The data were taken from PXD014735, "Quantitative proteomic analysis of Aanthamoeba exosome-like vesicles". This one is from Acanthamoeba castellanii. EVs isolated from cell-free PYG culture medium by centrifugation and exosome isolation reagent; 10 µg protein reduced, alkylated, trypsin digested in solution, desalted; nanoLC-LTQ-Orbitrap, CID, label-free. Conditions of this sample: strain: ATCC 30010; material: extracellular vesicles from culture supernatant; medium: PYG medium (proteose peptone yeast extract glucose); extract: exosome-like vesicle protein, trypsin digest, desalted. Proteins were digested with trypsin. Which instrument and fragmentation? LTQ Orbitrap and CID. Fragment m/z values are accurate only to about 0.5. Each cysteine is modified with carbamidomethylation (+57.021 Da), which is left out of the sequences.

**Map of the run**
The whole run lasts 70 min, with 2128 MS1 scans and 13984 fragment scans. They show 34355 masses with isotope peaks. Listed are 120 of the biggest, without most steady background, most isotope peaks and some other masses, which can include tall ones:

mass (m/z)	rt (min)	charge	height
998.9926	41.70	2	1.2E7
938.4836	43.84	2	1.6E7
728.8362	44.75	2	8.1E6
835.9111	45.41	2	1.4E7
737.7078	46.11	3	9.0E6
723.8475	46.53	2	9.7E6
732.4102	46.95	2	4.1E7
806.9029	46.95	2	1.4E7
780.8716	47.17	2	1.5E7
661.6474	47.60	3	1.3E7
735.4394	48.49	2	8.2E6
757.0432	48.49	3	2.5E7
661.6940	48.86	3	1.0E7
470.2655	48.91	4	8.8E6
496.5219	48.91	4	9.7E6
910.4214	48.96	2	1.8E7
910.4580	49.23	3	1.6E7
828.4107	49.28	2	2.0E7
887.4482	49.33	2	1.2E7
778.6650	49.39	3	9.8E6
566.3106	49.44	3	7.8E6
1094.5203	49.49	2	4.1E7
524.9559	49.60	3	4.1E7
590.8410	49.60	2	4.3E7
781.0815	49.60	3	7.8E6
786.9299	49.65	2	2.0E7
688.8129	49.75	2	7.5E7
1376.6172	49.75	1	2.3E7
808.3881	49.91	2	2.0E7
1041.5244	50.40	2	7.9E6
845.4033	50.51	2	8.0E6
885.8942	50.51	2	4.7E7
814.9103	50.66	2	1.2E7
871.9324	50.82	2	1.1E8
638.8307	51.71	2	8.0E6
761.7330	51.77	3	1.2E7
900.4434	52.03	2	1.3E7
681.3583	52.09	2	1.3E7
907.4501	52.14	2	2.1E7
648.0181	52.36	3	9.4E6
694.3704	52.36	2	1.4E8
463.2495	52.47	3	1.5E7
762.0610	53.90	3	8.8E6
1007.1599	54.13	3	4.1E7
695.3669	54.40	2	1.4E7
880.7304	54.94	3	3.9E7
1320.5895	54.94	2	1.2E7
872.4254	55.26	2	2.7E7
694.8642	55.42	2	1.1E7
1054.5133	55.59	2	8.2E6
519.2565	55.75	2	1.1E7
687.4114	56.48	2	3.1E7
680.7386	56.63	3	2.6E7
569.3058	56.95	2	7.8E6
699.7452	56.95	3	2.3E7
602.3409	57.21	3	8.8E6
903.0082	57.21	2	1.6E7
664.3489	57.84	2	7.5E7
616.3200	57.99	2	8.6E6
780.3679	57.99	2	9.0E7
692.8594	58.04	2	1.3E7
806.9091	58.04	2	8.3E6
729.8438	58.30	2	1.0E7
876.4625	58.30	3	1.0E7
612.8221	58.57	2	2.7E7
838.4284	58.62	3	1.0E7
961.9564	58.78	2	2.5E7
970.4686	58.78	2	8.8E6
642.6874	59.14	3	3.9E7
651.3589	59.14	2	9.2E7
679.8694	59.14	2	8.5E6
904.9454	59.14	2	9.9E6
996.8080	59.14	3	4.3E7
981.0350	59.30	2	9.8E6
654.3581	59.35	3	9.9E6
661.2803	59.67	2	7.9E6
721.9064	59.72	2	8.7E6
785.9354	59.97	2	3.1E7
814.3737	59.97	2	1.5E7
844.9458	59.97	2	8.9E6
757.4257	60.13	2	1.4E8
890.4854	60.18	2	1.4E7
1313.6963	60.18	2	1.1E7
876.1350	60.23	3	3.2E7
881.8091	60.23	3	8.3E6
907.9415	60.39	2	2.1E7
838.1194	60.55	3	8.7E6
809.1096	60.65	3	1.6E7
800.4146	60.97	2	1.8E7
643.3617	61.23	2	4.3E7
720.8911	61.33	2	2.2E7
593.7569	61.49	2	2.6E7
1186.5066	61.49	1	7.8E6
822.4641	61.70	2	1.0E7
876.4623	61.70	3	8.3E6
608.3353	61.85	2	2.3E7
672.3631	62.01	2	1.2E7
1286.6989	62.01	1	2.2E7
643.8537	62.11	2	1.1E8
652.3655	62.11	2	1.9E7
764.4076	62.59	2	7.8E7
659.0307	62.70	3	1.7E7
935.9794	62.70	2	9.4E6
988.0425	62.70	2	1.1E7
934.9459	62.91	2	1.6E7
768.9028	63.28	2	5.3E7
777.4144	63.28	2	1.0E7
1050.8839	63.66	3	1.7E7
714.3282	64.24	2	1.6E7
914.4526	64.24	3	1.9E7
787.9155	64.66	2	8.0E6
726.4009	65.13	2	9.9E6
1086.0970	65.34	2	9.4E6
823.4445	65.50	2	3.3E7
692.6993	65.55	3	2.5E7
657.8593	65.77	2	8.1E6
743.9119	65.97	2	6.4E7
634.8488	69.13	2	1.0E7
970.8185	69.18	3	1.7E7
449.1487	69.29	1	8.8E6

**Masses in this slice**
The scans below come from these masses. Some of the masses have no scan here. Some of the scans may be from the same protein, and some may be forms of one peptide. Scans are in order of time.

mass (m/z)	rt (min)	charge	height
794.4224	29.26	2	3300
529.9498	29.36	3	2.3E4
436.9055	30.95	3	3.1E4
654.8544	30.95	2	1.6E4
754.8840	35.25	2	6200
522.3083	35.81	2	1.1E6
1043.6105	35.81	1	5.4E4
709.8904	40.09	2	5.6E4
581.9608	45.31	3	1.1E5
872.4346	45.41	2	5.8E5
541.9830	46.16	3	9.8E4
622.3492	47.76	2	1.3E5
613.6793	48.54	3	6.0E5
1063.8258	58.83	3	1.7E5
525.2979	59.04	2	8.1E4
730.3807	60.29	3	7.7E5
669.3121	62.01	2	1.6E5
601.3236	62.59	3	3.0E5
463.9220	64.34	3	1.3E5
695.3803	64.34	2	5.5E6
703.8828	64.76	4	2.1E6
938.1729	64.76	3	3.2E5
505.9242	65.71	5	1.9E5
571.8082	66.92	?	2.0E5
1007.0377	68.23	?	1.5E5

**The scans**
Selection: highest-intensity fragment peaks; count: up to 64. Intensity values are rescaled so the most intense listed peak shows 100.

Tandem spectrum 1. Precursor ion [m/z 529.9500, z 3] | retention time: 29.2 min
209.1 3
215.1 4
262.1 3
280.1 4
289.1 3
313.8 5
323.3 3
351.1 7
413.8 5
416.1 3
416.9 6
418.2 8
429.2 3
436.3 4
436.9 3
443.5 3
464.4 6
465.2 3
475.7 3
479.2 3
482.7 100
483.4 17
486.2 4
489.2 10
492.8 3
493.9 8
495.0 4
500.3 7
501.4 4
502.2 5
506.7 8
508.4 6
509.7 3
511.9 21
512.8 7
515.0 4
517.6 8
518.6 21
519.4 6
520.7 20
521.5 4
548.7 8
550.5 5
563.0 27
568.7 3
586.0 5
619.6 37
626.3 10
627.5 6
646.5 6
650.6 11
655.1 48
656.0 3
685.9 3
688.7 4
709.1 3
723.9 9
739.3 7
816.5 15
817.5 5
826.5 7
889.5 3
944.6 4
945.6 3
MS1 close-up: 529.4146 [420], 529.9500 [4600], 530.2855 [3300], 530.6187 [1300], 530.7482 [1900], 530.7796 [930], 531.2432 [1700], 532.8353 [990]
Interpretation: AAHAIANLSLHAENR (0.99)
From: Vacuolar protein 8 (ACA1_275830, L8GQE7)
Assigned peaks:
280.1  b3
289.1  y2
351.1  b4
413.8  y7^2+
418.2  y3
464.4  b5
482.7  y13^3+
489.2  y4
563.0  y10^2+
619.6  y11^2+
626.3  y5
650.6  b13^2+
655.1  y12^2+
739.3  y6
826.5  y7

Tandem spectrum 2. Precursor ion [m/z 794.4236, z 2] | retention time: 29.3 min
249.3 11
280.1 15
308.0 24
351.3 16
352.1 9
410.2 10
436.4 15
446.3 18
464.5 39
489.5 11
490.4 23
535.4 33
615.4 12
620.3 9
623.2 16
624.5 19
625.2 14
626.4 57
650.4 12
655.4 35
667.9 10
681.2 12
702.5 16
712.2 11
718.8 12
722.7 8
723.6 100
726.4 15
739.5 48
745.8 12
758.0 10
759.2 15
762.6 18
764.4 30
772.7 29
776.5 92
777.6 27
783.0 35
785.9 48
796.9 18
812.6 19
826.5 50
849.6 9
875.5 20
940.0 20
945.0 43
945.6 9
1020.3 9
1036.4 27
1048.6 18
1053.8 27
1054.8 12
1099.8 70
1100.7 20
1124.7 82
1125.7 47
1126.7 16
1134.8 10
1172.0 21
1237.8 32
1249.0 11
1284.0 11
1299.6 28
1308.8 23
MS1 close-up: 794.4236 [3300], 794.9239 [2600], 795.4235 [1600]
The same neutral mass as scan 1, at another charge and at about the same time. The peaks in common include that scan's b3, b4, b5, y4, y5, y6 and y7.
Interpretation: AAHAIANLSLHAENR (0.99)
From: Vacuolar protein 8 (ACA1_275830, L8GQE7)
Assigned peaks:
280.1  b3
351.3  b4
436.4  a5
446.3  b5-18
464.5  b5
489.5  y4
535.4  b6
626.4  y5
723.6  y13^2+
739.5  y6
759.2  y14^2+
762.6  b8
826.5  y7
849.6  b9
945.6  b10-17
1053.8  y9
1054.8  y9 isotope
1099.8  b11
1100.7  b11 isotope
1124.7  y10
1125.7  y10 isotope
1237.8  y11
1308.8  y12

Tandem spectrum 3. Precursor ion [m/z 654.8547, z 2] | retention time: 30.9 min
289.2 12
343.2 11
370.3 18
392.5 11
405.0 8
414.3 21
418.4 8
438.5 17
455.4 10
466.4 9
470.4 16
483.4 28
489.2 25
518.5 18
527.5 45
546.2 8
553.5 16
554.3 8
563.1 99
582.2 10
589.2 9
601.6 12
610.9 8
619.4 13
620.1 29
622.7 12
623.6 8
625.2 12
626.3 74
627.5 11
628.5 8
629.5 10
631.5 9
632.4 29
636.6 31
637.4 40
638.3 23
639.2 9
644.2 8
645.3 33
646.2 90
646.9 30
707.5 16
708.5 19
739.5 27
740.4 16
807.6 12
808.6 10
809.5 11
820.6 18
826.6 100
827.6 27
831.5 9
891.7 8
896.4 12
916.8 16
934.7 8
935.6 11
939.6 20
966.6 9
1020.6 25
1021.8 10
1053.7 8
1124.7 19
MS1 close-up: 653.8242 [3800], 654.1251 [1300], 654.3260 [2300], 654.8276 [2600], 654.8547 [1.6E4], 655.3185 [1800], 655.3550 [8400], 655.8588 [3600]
Compared with scan 1, this peptide measures about 279.13 Da lighter. Recurring here: scan 1's y2, y3, y5, y6, y7, y10^2+ and y11^2+.
Interpretation: AIANLSLHAENR (0.99)
From: Vacuolar protein 8 (ACA1_275830, L8GQE7)
Assigned peaks:
289.2  y2
370.3  b4
405.0  y7-18^2+
418.4  y3
455.4  a5
466.4  b5-17
470.4  y8^2+
483.4  b5
527.5  y9^2+
563.1  y10^2+
619.4  y11^2+
626.3  y5
646.2  parent-18^2+
739.5  y6
740.4  y6 isotope
809.5  y7-17
820.6  b8
826.6  y7
827.6  y7 isotope
891.7  b9
939.6  y8
1020.6  b10
1021.8  b10 isotope
1053.7  y9
1124.7  y10

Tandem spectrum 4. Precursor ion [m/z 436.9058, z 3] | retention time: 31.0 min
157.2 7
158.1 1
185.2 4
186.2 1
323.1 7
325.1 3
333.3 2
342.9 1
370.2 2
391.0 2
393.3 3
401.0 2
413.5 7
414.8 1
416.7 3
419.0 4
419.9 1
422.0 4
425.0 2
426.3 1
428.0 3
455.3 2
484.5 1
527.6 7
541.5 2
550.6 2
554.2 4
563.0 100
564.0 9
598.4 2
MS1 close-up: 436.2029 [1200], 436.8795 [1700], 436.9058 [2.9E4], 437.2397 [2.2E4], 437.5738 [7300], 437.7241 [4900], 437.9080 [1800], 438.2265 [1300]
Interpretation: AIANLSLHAENR (0.65)
From: Vacuolar protein 8 (ACA1_275830, L8GQE7), if the peptide is right
Assigned peaks:
185.2  b2
455.3  a5
527.6  y9^2+
563.0  y10^2+

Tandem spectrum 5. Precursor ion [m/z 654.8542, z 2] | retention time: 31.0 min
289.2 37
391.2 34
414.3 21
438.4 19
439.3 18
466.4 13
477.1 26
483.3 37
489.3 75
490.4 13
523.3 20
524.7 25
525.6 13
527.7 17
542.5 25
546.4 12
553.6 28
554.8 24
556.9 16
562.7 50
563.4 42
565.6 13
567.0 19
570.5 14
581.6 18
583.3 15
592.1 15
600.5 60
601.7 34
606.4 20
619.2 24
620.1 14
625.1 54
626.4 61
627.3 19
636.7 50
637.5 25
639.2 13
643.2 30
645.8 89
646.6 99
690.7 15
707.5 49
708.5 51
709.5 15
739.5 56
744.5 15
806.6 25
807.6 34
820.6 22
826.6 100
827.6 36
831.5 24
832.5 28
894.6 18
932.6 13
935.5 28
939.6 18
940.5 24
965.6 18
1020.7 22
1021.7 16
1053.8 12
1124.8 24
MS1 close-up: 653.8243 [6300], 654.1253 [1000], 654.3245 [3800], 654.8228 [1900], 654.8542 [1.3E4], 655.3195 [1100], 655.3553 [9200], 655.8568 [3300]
Same precursor as scan 3 and at about the same time. Shared peaks include that scan's b10, y2, y5, y6, y7, y8, y10 and y10^2+.
Interpretation: AIANLSLHAENR (0.99)
From: Vacuolar protein 8 (ACA1_275830, L8GQE7)
Assigned peaks:
289.2  y2
466.4  b5-17
483.3  b5
489.3  y4
490.4  y4 isotope
562.7  y10^2+
570.5  b6
626.4  y5
627.3  y5 isotope
645.8  parent-18^2+
739.5  y6
820.6  b8
826.6  y7
827.6  y7 isotope
939.6  y8
1020.7  b10
1021.7  b10 isotope
1124.8  y10

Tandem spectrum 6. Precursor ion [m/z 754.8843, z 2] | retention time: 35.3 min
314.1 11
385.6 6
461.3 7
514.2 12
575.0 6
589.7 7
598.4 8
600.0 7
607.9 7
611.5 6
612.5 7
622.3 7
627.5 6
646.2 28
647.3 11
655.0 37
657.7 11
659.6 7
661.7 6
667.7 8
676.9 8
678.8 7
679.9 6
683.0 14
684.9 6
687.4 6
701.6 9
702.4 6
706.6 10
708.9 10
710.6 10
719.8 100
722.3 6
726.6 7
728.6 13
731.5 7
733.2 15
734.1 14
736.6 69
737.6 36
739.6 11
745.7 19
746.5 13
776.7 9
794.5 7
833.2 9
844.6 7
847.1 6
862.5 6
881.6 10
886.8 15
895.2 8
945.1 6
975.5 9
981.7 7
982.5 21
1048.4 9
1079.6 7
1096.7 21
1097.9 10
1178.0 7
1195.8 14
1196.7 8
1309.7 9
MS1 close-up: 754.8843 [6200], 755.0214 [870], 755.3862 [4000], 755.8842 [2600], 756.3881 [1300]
Interpretation: TVIVNTSFDADAQK (0.99)
From: Vacuolar protein 8 (ACA1_275830, L8GQE7)
Assigned peaks:
314.1  b3
461.3  y4
598.4  y11^2+
611.5  b6-17
655.0  y12^2+
687.4  a7
794.5  y7
844.6  b8-18
862.5  b8
881.6  y8
982.5  y9
1048.4  b10
1079.6  y10-17
1096.7  y10
1097.9  y10 isotope
1195.8  y11
1196.7  y11 isotope

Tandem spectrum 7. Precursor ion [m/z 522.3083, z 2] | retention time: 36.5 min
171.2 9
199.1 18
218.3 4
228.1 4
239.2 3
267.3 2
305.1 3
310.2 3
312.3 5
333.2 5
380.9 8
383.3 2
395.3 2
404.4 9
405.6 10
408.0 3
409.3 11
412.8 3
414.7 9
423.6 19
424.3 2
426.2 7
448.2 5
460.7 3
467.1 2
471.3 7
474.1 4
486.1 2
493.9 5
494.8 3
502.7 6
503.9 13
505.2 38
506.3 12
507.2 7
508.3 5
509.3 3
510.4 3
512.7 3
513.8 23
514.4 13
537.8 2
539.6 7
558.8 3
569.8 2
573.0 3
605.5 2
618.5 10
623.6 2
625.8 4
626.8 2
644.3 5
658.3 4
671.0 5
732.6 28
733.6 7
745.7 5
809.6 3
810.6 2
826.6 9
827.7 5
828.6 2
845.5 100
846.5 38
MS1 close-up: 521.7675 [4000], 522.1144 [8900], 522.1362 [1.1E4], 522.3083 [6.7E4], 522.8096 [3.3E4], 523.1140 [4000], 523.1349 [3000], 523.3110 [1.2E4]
Interpretation: VVINLTADAK (0.99)
From: Vacuolar protein 8 (ACA1_275830, L8GQE7)
Assigned peaks:
171.2  a2
199.1  b2
218.3  y2
312.3  b3
333.2  y3
404.4  y4
409.3  b4-17
423.6  y8^2+
505.2  y5
506.3  y5 isotope
513.8  parent-18^2+
539.6  b5
618.5  y6
623.6  b6-17
732.6  y7
733.6  y7 isotope
809.6  b8-17
826.6  b8
845.5  y8
846.5  y8 isotope

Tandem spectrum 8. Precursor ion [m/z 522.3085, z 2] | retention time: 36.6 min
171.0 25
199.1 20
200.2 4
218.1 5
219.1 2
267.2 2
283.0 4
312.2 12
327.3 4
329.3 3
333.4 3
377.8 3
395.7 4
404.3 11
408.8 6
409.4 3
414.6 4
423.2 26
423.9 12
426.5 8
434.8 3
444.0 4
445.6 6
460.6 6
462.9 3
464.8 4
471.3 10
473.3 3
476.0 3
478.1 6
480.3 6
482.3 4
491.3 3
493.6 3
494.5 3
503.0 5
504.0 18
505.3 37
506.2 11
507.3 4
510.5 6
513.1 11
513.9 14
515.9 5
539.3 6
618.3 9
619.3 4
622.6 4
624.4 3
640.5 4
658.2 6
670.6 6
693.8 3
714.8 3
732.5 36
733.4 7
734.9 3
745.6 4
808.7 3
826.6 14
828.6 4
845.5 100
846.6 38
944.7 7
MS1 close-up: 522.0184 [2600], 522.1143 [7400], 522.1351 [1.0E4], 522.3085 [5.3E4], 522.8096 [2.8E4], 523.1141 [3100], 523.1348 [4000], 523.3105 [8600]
Same precursor as scan 7 and at about the same time. Shared peaks include scan 7's y2, y3, y4, y5, y6, y7, y8 and y8^2+.
Interpretation: VVINLTADAK (0.99)
From: Vacuolar protein 8 (ACA1_275830, L8GQE7)
Assigned peaks:
171.0  a2
199.1  b2
218.1  y2
312.2  b3
333.4  y3
404.3  y4
409.4  b4-17
423.2  y8^2+
426.5  b4
505.3  y5
506.2  y5 isotope
513.1  parent-18^2+
539.3  b5
618.3  y6
619.3  y6 isotope
622.6  b6-18
640.5  b6
732.5  y7
733.4  y7 isotope
826.6  b8
845.5  y8
846.6  y8 isotope
944.7  y9

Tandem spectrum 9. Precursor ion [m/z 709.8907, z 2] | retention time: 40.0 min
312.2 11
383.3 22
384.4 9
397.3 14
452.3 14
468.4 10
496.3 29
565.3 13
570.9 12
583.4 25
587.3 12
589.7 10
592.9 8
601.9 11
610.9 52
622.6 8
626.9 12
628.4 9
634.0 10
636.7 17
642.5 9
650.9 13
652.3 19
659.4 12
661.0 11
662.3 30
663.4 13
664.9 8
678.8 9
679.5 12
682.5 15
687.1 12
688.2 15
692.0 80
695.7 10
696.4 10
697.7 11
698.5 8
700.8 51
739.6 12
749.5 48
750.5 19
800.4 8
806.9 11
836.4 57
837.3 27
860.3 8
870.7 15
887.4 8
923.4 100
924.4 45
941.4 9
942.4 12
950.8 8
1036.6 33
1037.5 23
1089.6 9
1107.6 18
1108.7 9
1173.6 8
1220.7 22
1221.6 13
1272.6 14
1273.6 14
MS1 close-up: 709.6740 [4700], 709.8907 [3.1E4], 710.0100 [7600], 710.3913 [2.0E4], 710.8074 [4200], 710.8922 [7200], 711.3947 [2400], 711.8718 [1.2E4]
Interpretation: VVLALSSSSDDVVK (0.99)
From: Vacuolar protein 8 (ACA1_275830, L8GQE7)
Assigned peaks:
312.2  b3
383.3  b4
468.4  a5
496.3  b5
565.3  b6-18
583.4  b6
610.9  y12^2+
662.3  y6
663.4  y6 isotope
700.8  parent-18^2+
749.5  y7
750.5  y7 isotope
836.4  y8
837.3  y8 isotope
923.4  y9
924.4  y9 isotope
1036.6  y10
1037.5  y10 isotope
1089.6  y11-18
1107.6  y11
1108.7  y11 isotope
1173.6  b12
1220.7  y12
1221.6  y12 isotope
1272.6  b13

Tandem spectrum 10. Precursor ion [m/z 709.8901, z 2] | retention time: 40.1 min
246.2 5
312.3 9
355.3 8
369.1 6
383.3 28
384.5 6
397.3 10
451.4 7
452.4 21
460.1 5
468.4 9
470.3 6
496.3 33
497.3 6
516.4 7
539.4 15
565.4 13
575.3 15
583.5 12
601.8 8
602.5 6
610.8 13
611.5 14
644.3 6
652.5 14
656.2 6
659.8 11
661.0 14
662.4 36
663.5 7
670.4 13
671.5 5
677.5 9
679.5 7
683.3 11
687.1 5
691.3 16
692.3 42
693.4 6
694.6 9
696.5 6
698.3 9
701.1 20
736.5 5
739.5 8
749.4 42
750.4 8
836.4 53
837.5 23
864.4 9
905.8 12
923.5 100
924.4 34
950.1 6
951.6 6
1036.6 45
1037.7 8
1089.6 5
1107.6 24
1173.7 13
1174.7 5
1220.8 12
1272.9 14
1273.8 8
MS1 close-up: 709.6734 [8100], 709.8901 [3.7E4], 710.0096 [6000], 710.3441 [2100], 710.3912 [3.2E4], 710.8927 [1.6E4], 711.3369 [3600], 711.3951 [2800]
Same precursor as scan 9 and at about the same time. Recurring here: that scan's b13, y6, y7, y8, y9, y10, y11 and y12^2+.
Interpretation: VVLALSSSSDDVVK (0.99)
From: Vacuolar protein 8 (ACA1_275830, L8GQE7)
Assigned peaks:
246.2  y2
312.3  b3
355.3  a4
383.3  b4
384.5  b4 isotope
468.4  a5
496.3  b5
497.3  b5 isotope
565.4  b6-18
575.3  y5
583.5  b6
601.8  y12-18^2+
610.8  y12^2+
644.3  y6-18
652.5  b7-18
662.4  y6
663.5  y6 isotope
670.4  b7
671.5  b7 isotope
701.1  parent-18^2+
739.5  b8-18
749.4  y7
750.4  y7 isotope
836.4  y8
837.5  y8 isotope
923.5  y9
924.4  y9 isotope
1036.6  y10
1037.7  y10 isotope
1089.6  y11-18
1107.6  y11
1173.7  b12
1174.7  b12 isotope
1272.9  b13
1273.8  b13 isotope

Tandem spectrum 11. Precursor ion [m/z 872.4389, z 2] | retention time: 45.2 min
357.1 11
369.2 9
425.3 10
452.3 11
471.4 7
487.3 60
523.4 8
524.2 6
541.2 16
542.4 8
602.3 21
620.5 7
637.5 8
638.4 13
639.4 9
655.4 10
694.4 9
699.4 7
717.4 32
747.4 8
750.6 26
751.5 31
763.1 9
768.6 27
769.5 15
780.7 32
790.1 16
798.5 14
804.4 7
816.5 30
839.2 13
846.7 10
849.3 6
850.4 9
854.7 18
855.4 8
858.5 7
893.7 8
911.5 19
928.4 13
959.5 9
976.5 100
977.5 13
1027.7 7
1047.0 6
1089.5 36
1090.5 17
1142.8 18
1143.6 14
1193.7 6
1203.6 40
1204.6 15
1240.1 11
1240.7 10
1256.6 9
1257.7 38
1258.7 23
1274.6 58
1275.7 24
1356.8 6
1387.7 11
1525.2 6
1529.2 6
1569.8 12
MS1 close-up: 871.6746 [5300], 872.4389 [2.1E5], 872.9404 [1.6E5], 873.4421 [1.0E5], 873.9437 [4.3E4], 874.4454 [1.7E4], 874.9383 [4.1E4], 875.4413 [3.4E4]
Interpretation: ALTAIANLCVDDPTNR (0.99)
From: Vacuolar protein 8 (ACA1_275830, L8GQE7)
Assigned peaks:
357.1  b4
452.3  b5-18
487.3  y4
523.4  b6-18
541.2  b6
602.3  y5 or y10^2+
637.5  b7-18
638.4  b7-17
655.4  b7
694.4  y12^2+
699.4  y6-18
717.4  y6
751.5  b8-17
768.6  b8
769.5  b8 isotope
780.7  y14^2+
798.5  y7-18
816.5  y7
911.5  b9-17
928.4  b9
959.5  y8-17
976.5  y8
977.5  y8 isotope
1027.7  b10
1089.5  y9
1090.5  y9 isotope
1142.8  b11
1143.6  b11 isotope
1203.6  y10
1204.6  y10 isotope
1256.6  y11-18
1257.7  b12
1258.7  b12 isotope
1274.6  y11
1275.7  y11 isotope
1387.7  y12
1569.8  b15

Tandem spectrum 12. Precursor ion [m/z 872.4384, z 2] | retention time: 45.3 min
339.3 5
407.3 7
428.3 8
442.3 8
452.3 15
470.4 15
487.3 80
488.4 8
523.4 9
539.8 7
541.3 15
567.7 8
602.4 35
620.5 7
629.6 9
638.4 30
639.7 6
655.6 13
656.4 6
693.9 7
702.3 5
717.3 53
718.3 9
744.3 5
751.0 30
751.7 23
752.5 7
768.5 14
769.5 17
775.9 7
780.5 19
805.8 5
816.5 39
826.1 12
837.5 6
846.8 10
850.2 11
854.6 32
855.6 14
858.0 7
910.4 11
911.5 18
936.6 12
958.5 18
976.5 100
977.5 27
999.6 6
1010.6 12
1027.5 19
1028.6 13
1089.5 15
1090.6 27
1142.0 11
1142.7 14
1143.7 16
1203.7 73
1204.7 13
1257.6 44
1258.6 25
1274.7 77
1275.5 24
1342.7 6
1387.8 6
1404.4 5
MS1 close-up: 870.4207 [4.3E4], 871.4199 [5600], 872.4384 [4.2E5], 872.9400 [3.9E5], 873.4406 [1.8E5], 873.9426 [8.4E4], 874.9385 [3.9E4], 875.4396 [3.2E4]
The same precursor as scan 11 and at about the same time. The peaks in common include that scan's y6, y7, y8, y9, y10, y11, y12 and y14^2+.
Interpretation: ALTAIANLCVDDPTNR (0.99)
From: Vacuolar protein 8 (ACA1_275830, L8GQE7)
Assigned peaks:
339.3  b4-18
442.3  a5
452.3  b5-18
470.4  b5
487.3  y4
488.4  y4 isotope
523.4  b6-18
541.3  b6
602.4  y5
638.4  b7-17
717.3  y6
718.3  y6 isotope
768.5  b8
780.5  y14^2+
816.5  y7
910.4  b9-18
911.5  b9-17
958.5  y8-18
976.5  y8
977.5  y8 isotope
999.6  a10
1010.6  b10-17
1027.5  b10
1028.6  b10 isotope
1089.5  y9
1142.7  b11
1203.7  y10
1204.7  y10 isotope
1257.6  b12
1258.6  b12 isotope
1274.7  y11
1275.5  y11 isotope
1387.8  y12

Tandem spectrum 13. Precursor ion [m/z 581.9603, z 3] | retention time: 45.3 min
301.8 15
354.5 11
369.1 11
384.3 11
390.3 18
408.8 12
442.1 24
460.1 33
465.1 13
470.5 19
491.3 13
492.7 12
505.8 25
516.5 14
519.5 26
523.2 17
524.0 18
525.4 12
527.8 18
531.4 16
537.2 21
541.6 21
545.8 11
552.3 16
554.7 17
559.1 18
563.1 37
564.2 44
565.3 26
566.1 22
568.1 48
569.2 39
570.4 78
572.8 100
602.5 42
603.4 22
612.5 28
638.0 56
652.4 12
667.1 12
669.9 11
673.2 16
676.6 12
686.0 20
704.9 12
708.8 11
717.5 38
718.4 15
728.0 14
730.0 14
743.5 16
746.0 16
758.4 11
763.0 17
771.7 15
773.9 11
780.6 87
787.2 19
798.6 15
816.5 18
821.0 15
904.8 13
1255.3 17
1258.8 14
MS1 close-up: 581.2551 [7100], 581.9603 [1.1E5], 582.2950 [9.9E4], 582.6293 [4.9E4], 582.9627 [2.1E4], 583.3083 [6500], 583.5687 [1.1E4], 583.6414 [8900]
Same neutral mass as scan 12, in a different charge state and at about the same time. Recurring here: that scan's b5, b6, y5, y6, y7 and y14^2+.
Interpretation: ALTAIANLCVDDPTNR (0.99)
From: Vacuolar protein 8 (ACA1_275830, L8GQE7)
Assigned peaks:
301.8  y5^2+
390.3  y3
465.1  b9^2+
470.5  b5
541.6  b6
563.1  b11-18^2+
602.5  y5
603.4  y5 isotope
638.0  y11^2+
717.5  y6
718.4  y6 isotope
730.0  y13^2+
780.6  y14^2+
798.6  y7-18
816.5  y7

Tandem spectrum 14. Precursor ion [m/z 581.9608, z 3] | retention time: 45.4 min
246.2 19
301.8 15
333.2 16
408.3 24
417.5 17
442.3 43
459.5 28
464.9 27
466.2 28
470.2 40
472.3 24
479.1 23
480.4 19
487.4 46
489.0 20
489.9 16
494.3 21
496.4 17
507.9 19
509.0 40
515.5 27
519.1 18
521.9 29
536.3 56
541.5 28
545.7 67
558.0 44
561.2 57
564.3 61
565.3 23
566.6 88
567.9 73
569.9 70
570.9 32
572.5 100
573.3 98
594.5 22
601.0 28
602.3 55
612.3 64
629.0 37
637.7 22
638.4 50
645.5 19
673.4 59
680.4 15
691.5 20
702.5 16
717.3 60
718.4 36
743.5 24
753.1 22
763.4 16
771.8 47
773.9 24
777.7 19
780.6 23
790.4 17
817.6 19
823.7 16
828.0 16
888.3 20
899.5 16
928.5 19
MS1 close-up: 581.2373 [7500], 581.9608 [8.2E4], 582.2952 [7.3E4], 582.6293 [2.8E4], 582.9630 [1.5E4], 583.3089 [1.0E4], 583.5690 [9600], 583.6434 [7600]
The same precursor as scan 13 and at about the same time. The peaks in common include scan 13's b5, b6, b9^2+, y5, y5^2+, y6, y11^2+ and y14^2+.
Interpretation: ALTAIANLCVDDPTNR (0.99)
From: Vacuolar protein 8 (ACA1_275830, L8GQE7)
Assigned peaks:
301.8  y5^2+
464.9  b9^2+
470.2  b5
487.4  y4
489.0  y8^2+
541.5  b6
545.7  y9^2+
602.3  y5
637.7  y11^2+
717.3  y6
718.4  y6 isotope
780.6  y14^2+
928.5  b9

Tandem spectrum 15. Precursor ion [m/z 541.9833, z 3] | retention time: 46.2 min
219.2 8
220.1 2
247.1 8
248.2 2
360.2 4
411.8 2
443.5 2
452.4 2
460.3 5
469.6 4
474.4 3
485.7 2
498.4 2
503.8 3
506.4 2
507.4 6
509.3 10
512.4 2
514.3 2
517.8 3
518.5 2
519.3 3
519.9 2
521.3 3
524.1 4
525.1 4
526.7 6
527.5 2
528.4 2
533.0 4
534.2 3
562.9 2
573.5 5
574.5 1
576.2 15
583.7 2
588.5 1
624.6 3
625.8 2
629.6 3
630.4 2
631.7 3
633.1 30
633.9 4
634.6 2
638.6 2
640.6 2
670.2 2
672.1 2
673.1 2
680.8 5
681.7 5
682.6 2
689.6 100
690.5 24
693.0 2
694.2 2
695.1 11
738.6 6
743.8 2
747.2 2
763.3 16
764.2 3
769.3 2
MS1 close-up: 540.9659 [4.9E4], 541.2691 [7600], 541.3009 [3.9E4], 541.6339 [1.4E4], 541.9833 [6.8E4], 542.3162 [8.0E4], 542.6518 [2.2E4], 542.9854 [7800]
Interpretation: VFLNGGVHQVVSVIR (0.99)
From: Vacuolar protein 8 (ACA1_275830, L8GQE7)
Assigned peaks:
219.2  a2
247.1  b2
360.2  b3
509.3  y14^3+
573.5  y5
574.5  y5 isotope
576.2  y11^2+ or b11^2+
633.1  y12^2+
689.6  y13^2+
763.3  y14^2+

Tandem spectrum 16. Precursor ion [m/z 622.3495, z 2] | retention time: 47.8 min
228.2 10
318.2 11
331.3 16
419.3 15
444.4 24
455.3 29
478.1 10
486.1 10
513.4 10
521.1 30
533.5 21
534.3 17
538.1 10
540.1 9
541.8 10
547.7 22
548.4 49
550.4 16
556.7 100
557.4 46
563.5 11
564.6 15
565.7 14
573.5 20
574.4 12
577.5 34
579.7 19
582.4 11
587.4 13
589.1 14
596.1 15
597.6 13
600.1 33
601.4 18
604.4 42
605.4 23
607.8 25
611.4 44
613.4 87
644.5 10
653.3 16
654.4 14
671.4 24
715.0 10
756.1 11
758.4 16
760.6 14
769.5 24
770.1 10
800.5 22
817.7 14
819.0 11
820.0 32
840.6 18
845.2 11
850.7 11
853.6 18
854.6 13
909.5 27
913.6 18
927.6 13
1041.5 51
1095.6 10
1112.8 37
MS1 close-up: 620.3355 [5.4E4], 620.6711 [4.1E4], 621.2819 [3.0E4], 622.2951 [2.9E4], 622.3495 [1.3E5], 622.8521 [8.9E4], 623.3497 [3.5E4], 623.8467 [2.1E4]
Interpretation: LLTSANAEIQAL (0.99)
From: Vacuolar protein 8 (ACA1_275830, L8GQE7)
Assigned peaks:
331.3  y3
444.4  y4
573.5  y5
582.4  b6-18
613.4  parent-18^2+
644.5  y6
671.4  b7
758.4  y7
800.5  b8
913.6  b9
1041.5  b10
1095.6  b11-17
1112.8  b11

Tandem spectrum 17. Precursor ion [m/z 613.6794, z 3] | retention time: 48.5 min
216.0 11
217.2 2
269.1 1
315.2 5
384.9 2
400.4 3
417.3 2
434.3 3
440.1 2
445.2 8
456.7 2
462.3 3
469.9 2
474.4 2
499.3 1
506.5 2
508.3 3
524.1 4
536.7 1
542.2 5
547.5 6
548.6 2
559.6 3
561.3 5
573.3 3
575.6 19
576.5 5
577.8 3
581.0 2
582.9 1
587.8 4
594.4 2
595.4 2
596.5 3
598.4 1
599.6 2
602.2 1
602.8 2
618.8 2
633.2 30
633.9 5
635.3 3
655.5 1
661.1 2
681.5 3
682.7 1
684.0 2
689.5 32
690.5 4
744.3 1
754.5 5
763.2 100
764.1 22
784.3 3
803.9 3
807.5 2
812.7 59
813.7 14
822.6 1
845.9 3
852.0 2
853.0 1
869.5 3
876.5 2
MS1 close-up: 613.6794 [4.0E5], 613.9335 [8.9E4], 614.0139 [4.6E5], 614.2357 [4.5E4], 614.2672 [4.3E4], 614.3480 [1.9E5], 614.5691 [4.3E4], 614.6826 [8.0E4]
Compared with scan 15, this peptide measures about 215.09 Da heavier. Shared peaks include that scan's y5, y12^2+ and y14^2+. Moved by the same mass: scan 15's b2 to 462.3 (b4 here).
Interpretation: TNVFLNGGVHQVVSVIR (0.99)
From: Vacuolar protein 8 (ACA1_275830, L8GQE7)
Assigned peaks:
216.0  b2
315.2  b3
445.2  b4-17
462.3  b4
573.3  y5
633.2  y12^2+
689.5  y13^2+ or b6
763.2  y14^2+
812.7  y15^2+
869.5  y16^2+

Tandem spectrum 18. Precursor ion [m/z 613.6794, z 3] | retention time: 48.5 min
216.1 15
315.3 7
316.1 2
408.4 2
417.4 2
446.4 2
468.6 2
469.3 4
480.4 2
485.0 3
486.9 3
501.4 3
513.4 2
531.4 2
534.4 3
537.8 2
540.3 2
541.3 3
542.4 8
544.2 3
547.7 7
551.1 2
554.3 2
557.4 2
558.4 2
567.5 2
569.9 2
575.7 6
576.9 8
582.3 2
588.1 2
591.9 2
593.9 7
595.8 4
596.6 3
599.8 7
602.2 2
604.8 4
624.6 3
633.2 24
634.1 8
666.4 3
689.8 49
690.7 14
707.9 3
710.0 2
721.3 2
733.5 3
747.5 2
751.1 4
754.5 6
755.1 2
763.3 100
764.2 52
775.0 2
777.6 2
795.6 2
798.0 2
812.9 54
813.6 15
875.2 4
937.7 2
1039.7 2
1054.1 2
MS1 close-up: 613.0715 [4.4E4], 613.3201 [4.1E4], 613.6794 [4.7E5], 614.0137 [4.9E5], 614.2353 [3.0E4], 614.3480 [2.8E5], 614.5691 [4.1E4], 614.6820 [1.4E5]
Same precursor as scan 17 and at about the same time. Recurring here: that scan's b2, b3, y12^2+, y14^2+ and y15^2+.
Interpretation: TNVFLNGGVHQVVSVIR (0.98)
From: Vacuolar protein 8 (ACA1_275830, L8GQE7)
Assigned peaks:
216.1  b2
315.3  b3
542.4  y15^3+
558.4  b5-17
633.2  y12^2+
689.8  y13^2+
763.3  y14^2+
812.9  y15^2+
937.7  y8
1039.7  b10

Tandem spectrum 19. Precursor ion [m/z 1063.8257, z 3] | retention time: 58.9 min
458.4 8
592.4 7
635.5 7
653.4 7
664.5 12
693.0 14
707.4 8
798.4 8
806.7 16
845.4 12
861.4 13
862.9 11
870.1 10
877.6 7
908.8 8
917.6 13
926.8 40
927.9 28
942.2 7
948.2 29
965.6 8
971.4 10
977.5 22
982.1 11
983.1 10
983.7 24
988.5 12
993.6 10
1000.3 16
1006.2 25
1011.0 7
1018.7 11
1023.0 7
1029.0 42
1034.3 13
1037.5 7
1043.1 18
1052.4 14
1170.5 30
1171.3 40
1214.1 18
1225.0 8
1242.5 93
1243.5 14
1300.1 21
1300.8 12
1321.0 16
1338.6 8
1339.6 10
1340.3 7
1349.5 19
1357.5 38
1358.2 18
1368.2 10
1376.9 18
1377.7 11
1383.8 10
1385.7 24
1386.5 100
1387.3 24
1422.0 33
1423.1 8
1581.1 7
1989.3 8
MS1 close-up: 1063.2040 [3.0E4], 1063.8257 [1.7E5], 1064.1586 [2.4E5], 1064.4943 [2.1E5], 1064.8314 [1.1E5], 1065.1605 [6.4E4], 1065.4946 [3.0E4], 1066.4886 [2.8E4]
Interpretation: SSSSAGDDGSGMDAILQNLNSSLHNDASPITK (0.90)
From: Vacuolar protein 8 (ACA1_275830, L8GQE7)
Assigned peaks:
458.4  y4
635.5  y12^2+
707.4  b8
845.4  y8
870.1  y16^2+
917.6  y17-18^2+
926.8  y17^2+
948.2  y28^3+
965.6  y9-17
1006.2  y30^3+
1018.7  y19^2+
1029.0  y31-18^3+
1170.5  y22^2+
1242.5  y24^2+
1300.1  y25^2+
1338.6  b15
1357.5  y26^2+
1376.9  y27-18^2+
1383.8  y13
1385.7  y27^2+

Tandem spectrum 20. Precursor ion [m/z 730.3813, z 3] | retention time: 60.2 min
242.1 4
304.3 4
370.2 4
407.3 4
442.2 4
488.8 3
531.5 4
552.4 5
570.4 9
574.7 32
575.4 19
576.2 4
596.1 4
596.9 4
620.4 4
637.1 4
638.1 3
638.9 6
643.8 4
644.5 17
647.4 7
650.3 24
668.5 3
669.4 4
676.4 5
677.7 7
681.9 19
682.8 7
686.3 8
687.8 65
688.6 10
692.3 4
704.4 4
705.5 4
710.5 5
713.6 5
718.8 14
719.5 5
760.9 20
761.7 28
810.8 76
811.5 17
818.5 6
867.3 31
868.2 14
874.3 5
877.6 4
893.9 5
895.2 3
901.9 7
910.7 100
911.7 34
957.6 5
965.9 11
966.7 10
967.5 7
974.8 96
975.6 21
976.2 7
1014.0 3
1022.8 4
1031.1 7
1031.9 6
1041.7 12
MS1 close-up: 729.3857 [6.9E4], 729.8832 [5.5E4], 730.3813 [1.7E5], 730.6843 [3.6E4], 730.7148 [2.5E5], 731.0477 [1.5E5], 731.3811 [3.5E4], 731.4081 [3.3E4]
Interpretation: GAIQSLVQMLSSRDEAVQEK (0.99)
From: Vacuolar protein 8 (ACA1_275830, L8GQE7)
Assigned peaks:
570.4  b6
574.7  y5 or y10^2+
650.3  y17^3+
687.8  y18^3+
760.9  y13^2+
810.8  y14^2+
818.5  y7
867.3  y15^2+
910.7  y16^2+
965.9  y17-18^2+
974.8  y8 or y17^2+
1041.7  b10

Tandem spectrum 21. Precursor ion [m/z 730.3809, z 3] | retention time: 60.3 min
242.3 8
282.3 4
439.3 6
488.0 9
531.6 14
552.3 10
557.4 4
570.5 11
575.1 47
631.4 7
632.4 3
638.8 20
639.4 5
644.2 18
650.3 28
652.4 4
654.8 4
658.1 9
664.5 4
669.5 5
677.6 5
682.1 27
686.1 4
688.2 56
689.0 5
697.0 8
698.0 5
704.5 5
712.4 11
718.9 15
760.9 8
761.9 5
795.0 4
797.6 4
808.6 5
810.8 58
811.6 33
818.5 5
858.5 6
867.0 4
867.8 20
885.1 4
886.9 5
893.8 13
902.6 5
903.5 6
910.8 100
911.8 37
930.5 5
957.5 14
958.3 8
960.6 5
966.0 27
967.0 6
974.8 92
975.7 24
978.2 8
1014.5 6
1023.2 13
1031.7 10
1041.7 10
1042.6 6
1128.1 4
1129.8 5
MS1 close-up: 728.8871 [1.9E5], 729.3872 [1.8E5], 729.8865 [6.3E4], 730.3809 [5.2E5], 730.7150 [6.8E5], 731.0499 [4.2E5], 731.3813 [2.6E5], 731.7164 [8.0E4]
Same precursor as scan 20 and at about the same time. Recurring here: that scan's b6, b10, y7, y13^2+, y14^2+, y15^2+, y16^2+ and y17^3+.
Interpretation: GAIQSLVQMLSSRDEAVQEK (0.99)
From: Vacuolar protein 8 (ACA1_275830, L8GQE7)
Assigned peaks:
242.3  b3
439.3  b5-18
488.0  y8^2+
531.6  y9^2+
552.3  b6-18
557.4  y5-17
570.5  b6
575.1  y10^2+
631.4  y11^2+
650.3  y17^3+
652.4  b7-17
669.5  b7
697.0  y12^2+
760.9  y13^2+
797.6  b8
808.6  b15^2+
810.8  y14^2+
818.5  y7
867.0  y15^2+
893.8  b17^2+
910.8  y16^2+
957.5  b18^2+ or y8-17
974.8  y17^2+ or y8
1041.7  b10
1042.6  b10 isotope

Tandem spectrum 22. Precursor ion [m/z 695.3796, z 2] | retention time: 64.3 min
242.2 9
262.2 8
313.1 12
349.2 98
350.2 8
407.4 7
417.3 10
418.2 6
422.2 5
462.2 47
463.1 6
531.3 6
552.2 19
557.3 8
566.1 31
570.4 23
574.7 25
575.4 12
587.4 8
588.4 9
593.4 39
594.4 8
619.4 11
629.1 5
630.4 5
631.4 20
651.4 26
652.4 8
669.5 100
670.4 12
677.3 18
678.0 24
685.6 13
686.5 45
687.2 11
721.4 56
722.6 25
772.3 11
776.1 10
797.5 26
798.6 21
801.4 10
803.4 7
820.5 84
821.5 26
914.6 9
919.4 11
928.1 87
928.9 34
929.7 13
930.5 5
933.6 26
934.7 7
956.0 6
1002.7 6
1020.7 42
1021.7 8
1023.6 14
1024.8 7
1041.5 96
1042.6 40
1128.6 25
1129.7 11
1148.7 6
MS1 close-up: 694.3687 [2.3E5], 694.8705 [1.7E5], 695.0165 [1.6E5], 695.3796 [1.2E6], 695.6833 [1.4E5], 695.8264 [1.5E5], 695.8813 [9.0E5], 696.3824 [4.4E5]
Compared with scan 21, the neutral mass is about 799.38 Da lighter. Recurring here: that scan's b3, b6, b7, b8 and b10.
Interpretation: GAIQSLVQMLSSR (0.99)
From: Vacuolar protein 8 (ACA1_275830, L8GQE7)
Assigned peaks:
242.2  b3
262.2  y2
349.2  y3
350.2  y3 isotope
462.2  y4
463.1  y4 isotope
570.4  b6
593.4  y5
594.4  y5 isotope
631.4  y11^2+
651.4  b7-18
669.5  b7
670.4  b7 isotope
686.5  parent-18^2+
721.4  y6
722.6  y6 isotope
797.5  b8
803.4  y7-17
820.5  y7
821.5  y7 isotope
933.6  y8
934.7  y8 isotope
1002.7  y9-18
1020.7  y9
1021.7  y9 isotope
1023.6  b10-18
1041.5  b10
1042.6  b10 isotope
1128.6  b11
1129.7  b11 isotope
1148.7  y10

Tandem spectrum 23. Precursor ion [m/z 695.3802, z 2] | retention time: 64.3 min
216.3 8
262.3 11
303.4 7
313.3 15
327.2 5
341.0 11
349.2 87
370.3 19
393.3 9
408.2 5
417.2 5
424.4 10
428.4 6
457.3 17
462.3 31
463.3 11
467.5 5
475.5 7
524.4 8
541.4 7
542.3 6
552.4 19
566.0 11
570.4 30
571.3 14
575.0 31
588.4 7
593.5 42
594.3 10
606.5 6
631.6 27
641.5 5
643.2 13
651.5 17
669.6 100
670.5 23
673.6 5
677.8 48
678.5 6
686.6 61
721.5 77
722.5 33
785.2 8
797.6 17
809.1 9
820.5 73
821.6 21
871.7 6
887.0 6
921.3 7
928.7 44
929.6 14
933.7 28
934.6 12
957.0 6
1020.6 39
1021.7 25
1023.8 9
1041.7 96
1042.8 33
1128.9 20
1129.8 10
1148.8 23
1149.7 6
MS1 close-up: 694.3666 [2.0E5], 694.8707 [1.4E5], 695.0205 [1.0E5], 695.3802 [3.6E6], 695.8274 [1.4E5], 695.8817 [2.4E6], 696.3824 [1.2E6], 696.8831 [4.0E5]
The same precursor as scan 22 and at about the same time. Shared peaks include scan 22's y4, y5, y6, y7, y8, y9, y10 and y11^2+.
Interpretation: GAIQSLVQMLSSR (0.99)
From: Vacuolar protein 8 (ACA1_275830, L8GQE7)
Assigned peaks:
262.3  y2
349.2  y3
370.3  b4
457.3  b5
462.3  y4
463.3  y4 isotope
467.5  y8^2+
552.4  b6-18
566.0  y10-18^2+
570.4  b6
571.3  b6 isotope
575.0  y10^2+
593.5  y5
594.3  y5 isotope
631.6  y11^2+
641.5  a7
651.5  b7-18
669.6  b7
670.5  b7 isotope
686.6  parent-18^2+
721.5  y6
722.5  y6 isotope
797.6  b8
820.5  y7
821.6  y7 isotope
928.7  b9
929.6  b9 isotope
933.7  y8
934.6  y8 isotope
1020.6  y9
1021.7  y9 isotope
1041.7  b10
1042.8  b10 isotope
1148.8  y10
1149.7  y10 isotope

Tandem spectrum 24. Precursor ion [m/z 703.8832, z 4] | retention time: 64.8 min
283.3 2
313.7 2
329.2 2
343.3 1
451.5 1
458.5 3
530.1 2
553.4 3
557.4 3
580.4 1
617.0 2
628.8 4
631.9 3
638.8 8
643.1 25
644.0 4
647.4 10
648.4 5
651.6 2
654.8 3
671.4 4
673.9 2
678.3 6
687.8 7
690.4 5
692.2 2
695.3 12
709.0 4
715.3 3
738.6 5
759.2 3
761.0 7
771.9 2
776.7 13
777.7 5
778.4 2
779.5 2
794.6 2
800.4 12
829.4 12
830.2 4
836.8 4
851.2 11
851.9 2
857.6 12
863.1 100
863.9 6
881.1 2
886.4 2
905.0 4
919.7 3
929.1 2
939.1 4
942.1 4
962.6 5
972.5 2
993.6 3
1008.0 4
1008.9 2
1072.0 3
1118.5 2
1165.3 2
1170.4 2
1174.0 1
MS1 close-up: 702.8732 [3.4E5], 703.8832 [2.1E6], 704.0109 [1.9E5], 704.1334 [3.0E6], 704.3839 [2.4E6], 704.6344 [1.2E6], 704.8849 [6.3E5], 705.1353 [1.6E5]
Interpretation: LLTSANAEIQALAAHAIANLSLHAENR (0.90)
From: Vacuolar protein 8 (ACA1_275830, L8GQE7)
Assigned peaks:
671.4  b7
759.2  y14^2+
776.7  y22^3+
800.4  b8
829.4  y24^3+
851.2  y16^2+
863.1  y25^3+
886.4  y17^2+

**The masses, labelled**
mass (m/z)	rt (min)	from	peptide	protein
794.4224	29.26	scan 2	AAHAIANLSLHAENR	Vacuolar protein 8 (L8GQE7)
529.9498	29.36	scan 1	AAHAIANLSLHAENR	Vacuolar protein 8 (L8GQE7)
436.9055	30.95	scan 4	AIANLSLHAENR (uncertain)	Vacuolar protein 8 (L8GQE7), if the peptide is right
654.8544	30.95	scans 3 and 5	AIANLSLHAENR	Vacuolar protein 8 (L8GQE7)
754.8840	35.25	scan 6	TVIVNTSFDADAQK	Vacuolar protein 8 (L8GQE7)
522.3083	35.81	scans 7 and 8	VVINLTADAK	Vacuolar protein 8 (L8GQE7)
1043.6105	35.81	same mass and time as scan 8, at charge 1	VVINLTADAK	Vacuolar protein 8 (L8GQE7)
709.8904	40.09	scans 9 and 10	VVLALSSSSDDVVK	Vacuolar protein 8 (L8GQE7)
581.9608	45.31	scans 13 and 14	ALTAIANLCVDDPTNR	Vacuolar protein 8 (L8GQE7)
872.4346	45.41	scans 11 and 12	ALTAIANLCVDDPTNR	Vacuolar protein 8 (L8GQE7)
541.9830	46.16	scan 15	VFLNGGVHQVVSVIR	Vacuolar protein 8 (L8GQE7)
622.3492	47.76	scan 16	LLTSANAEIQAL	Vacuolar protein 8 (L8GQE7)
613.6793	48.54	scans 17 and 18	TNVFLNGGVHQVVSVIR	Vacuolar protein 8 (L8GQE7)
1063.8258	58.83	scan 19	SSSSAGDDGSGMDAILQNLNSSLHNDASPITK	Vacuolar protein 8 (L8GQE7)
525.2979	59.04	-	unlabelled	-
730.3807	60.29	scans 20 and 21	GAIQSLVQMLSSRDEAVQEK	Vacuolar protein 8 (L8GQE7)
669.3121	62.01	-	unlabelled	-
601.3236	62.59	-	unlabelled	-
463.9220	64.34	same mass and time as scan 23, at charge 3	GAIQSLVQMLSSR	Vacuolar protein 8 (L8GQE7)
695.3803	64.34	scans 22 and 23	GAIQSLVQMLSSR	Vacuolar protein 8 (L8GQE7)
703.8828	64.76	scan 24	LLTSANAEIQALAAHAIANLSLHAENR	Vacuolar protein 8 (L8GQE7)
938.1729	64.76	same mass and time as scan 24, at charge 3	LLTSANAEIQALAAHAIANLSLHAENR	Vacuolar protein 8 (L8GQE7)
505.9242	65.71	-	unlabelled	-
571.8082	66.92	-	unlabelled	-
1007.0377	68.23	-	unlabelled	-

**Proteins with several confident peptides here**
- Scans 1, 2, 3, 5, 6, 7, 8, 9, 10, 11, 12, 13, 14, 15, 16, 17, 18, 19, 20, 21, 22, 23 and 24: 13 peptides of Vacuolar protein 8 (ACA1_275830, L8GQE7). These scans cover residues 171-202, 248-274, 282-317, 329-342, 346-359, 442-458 and 471-480 of its 519 residues. Scan 4 may belong here too.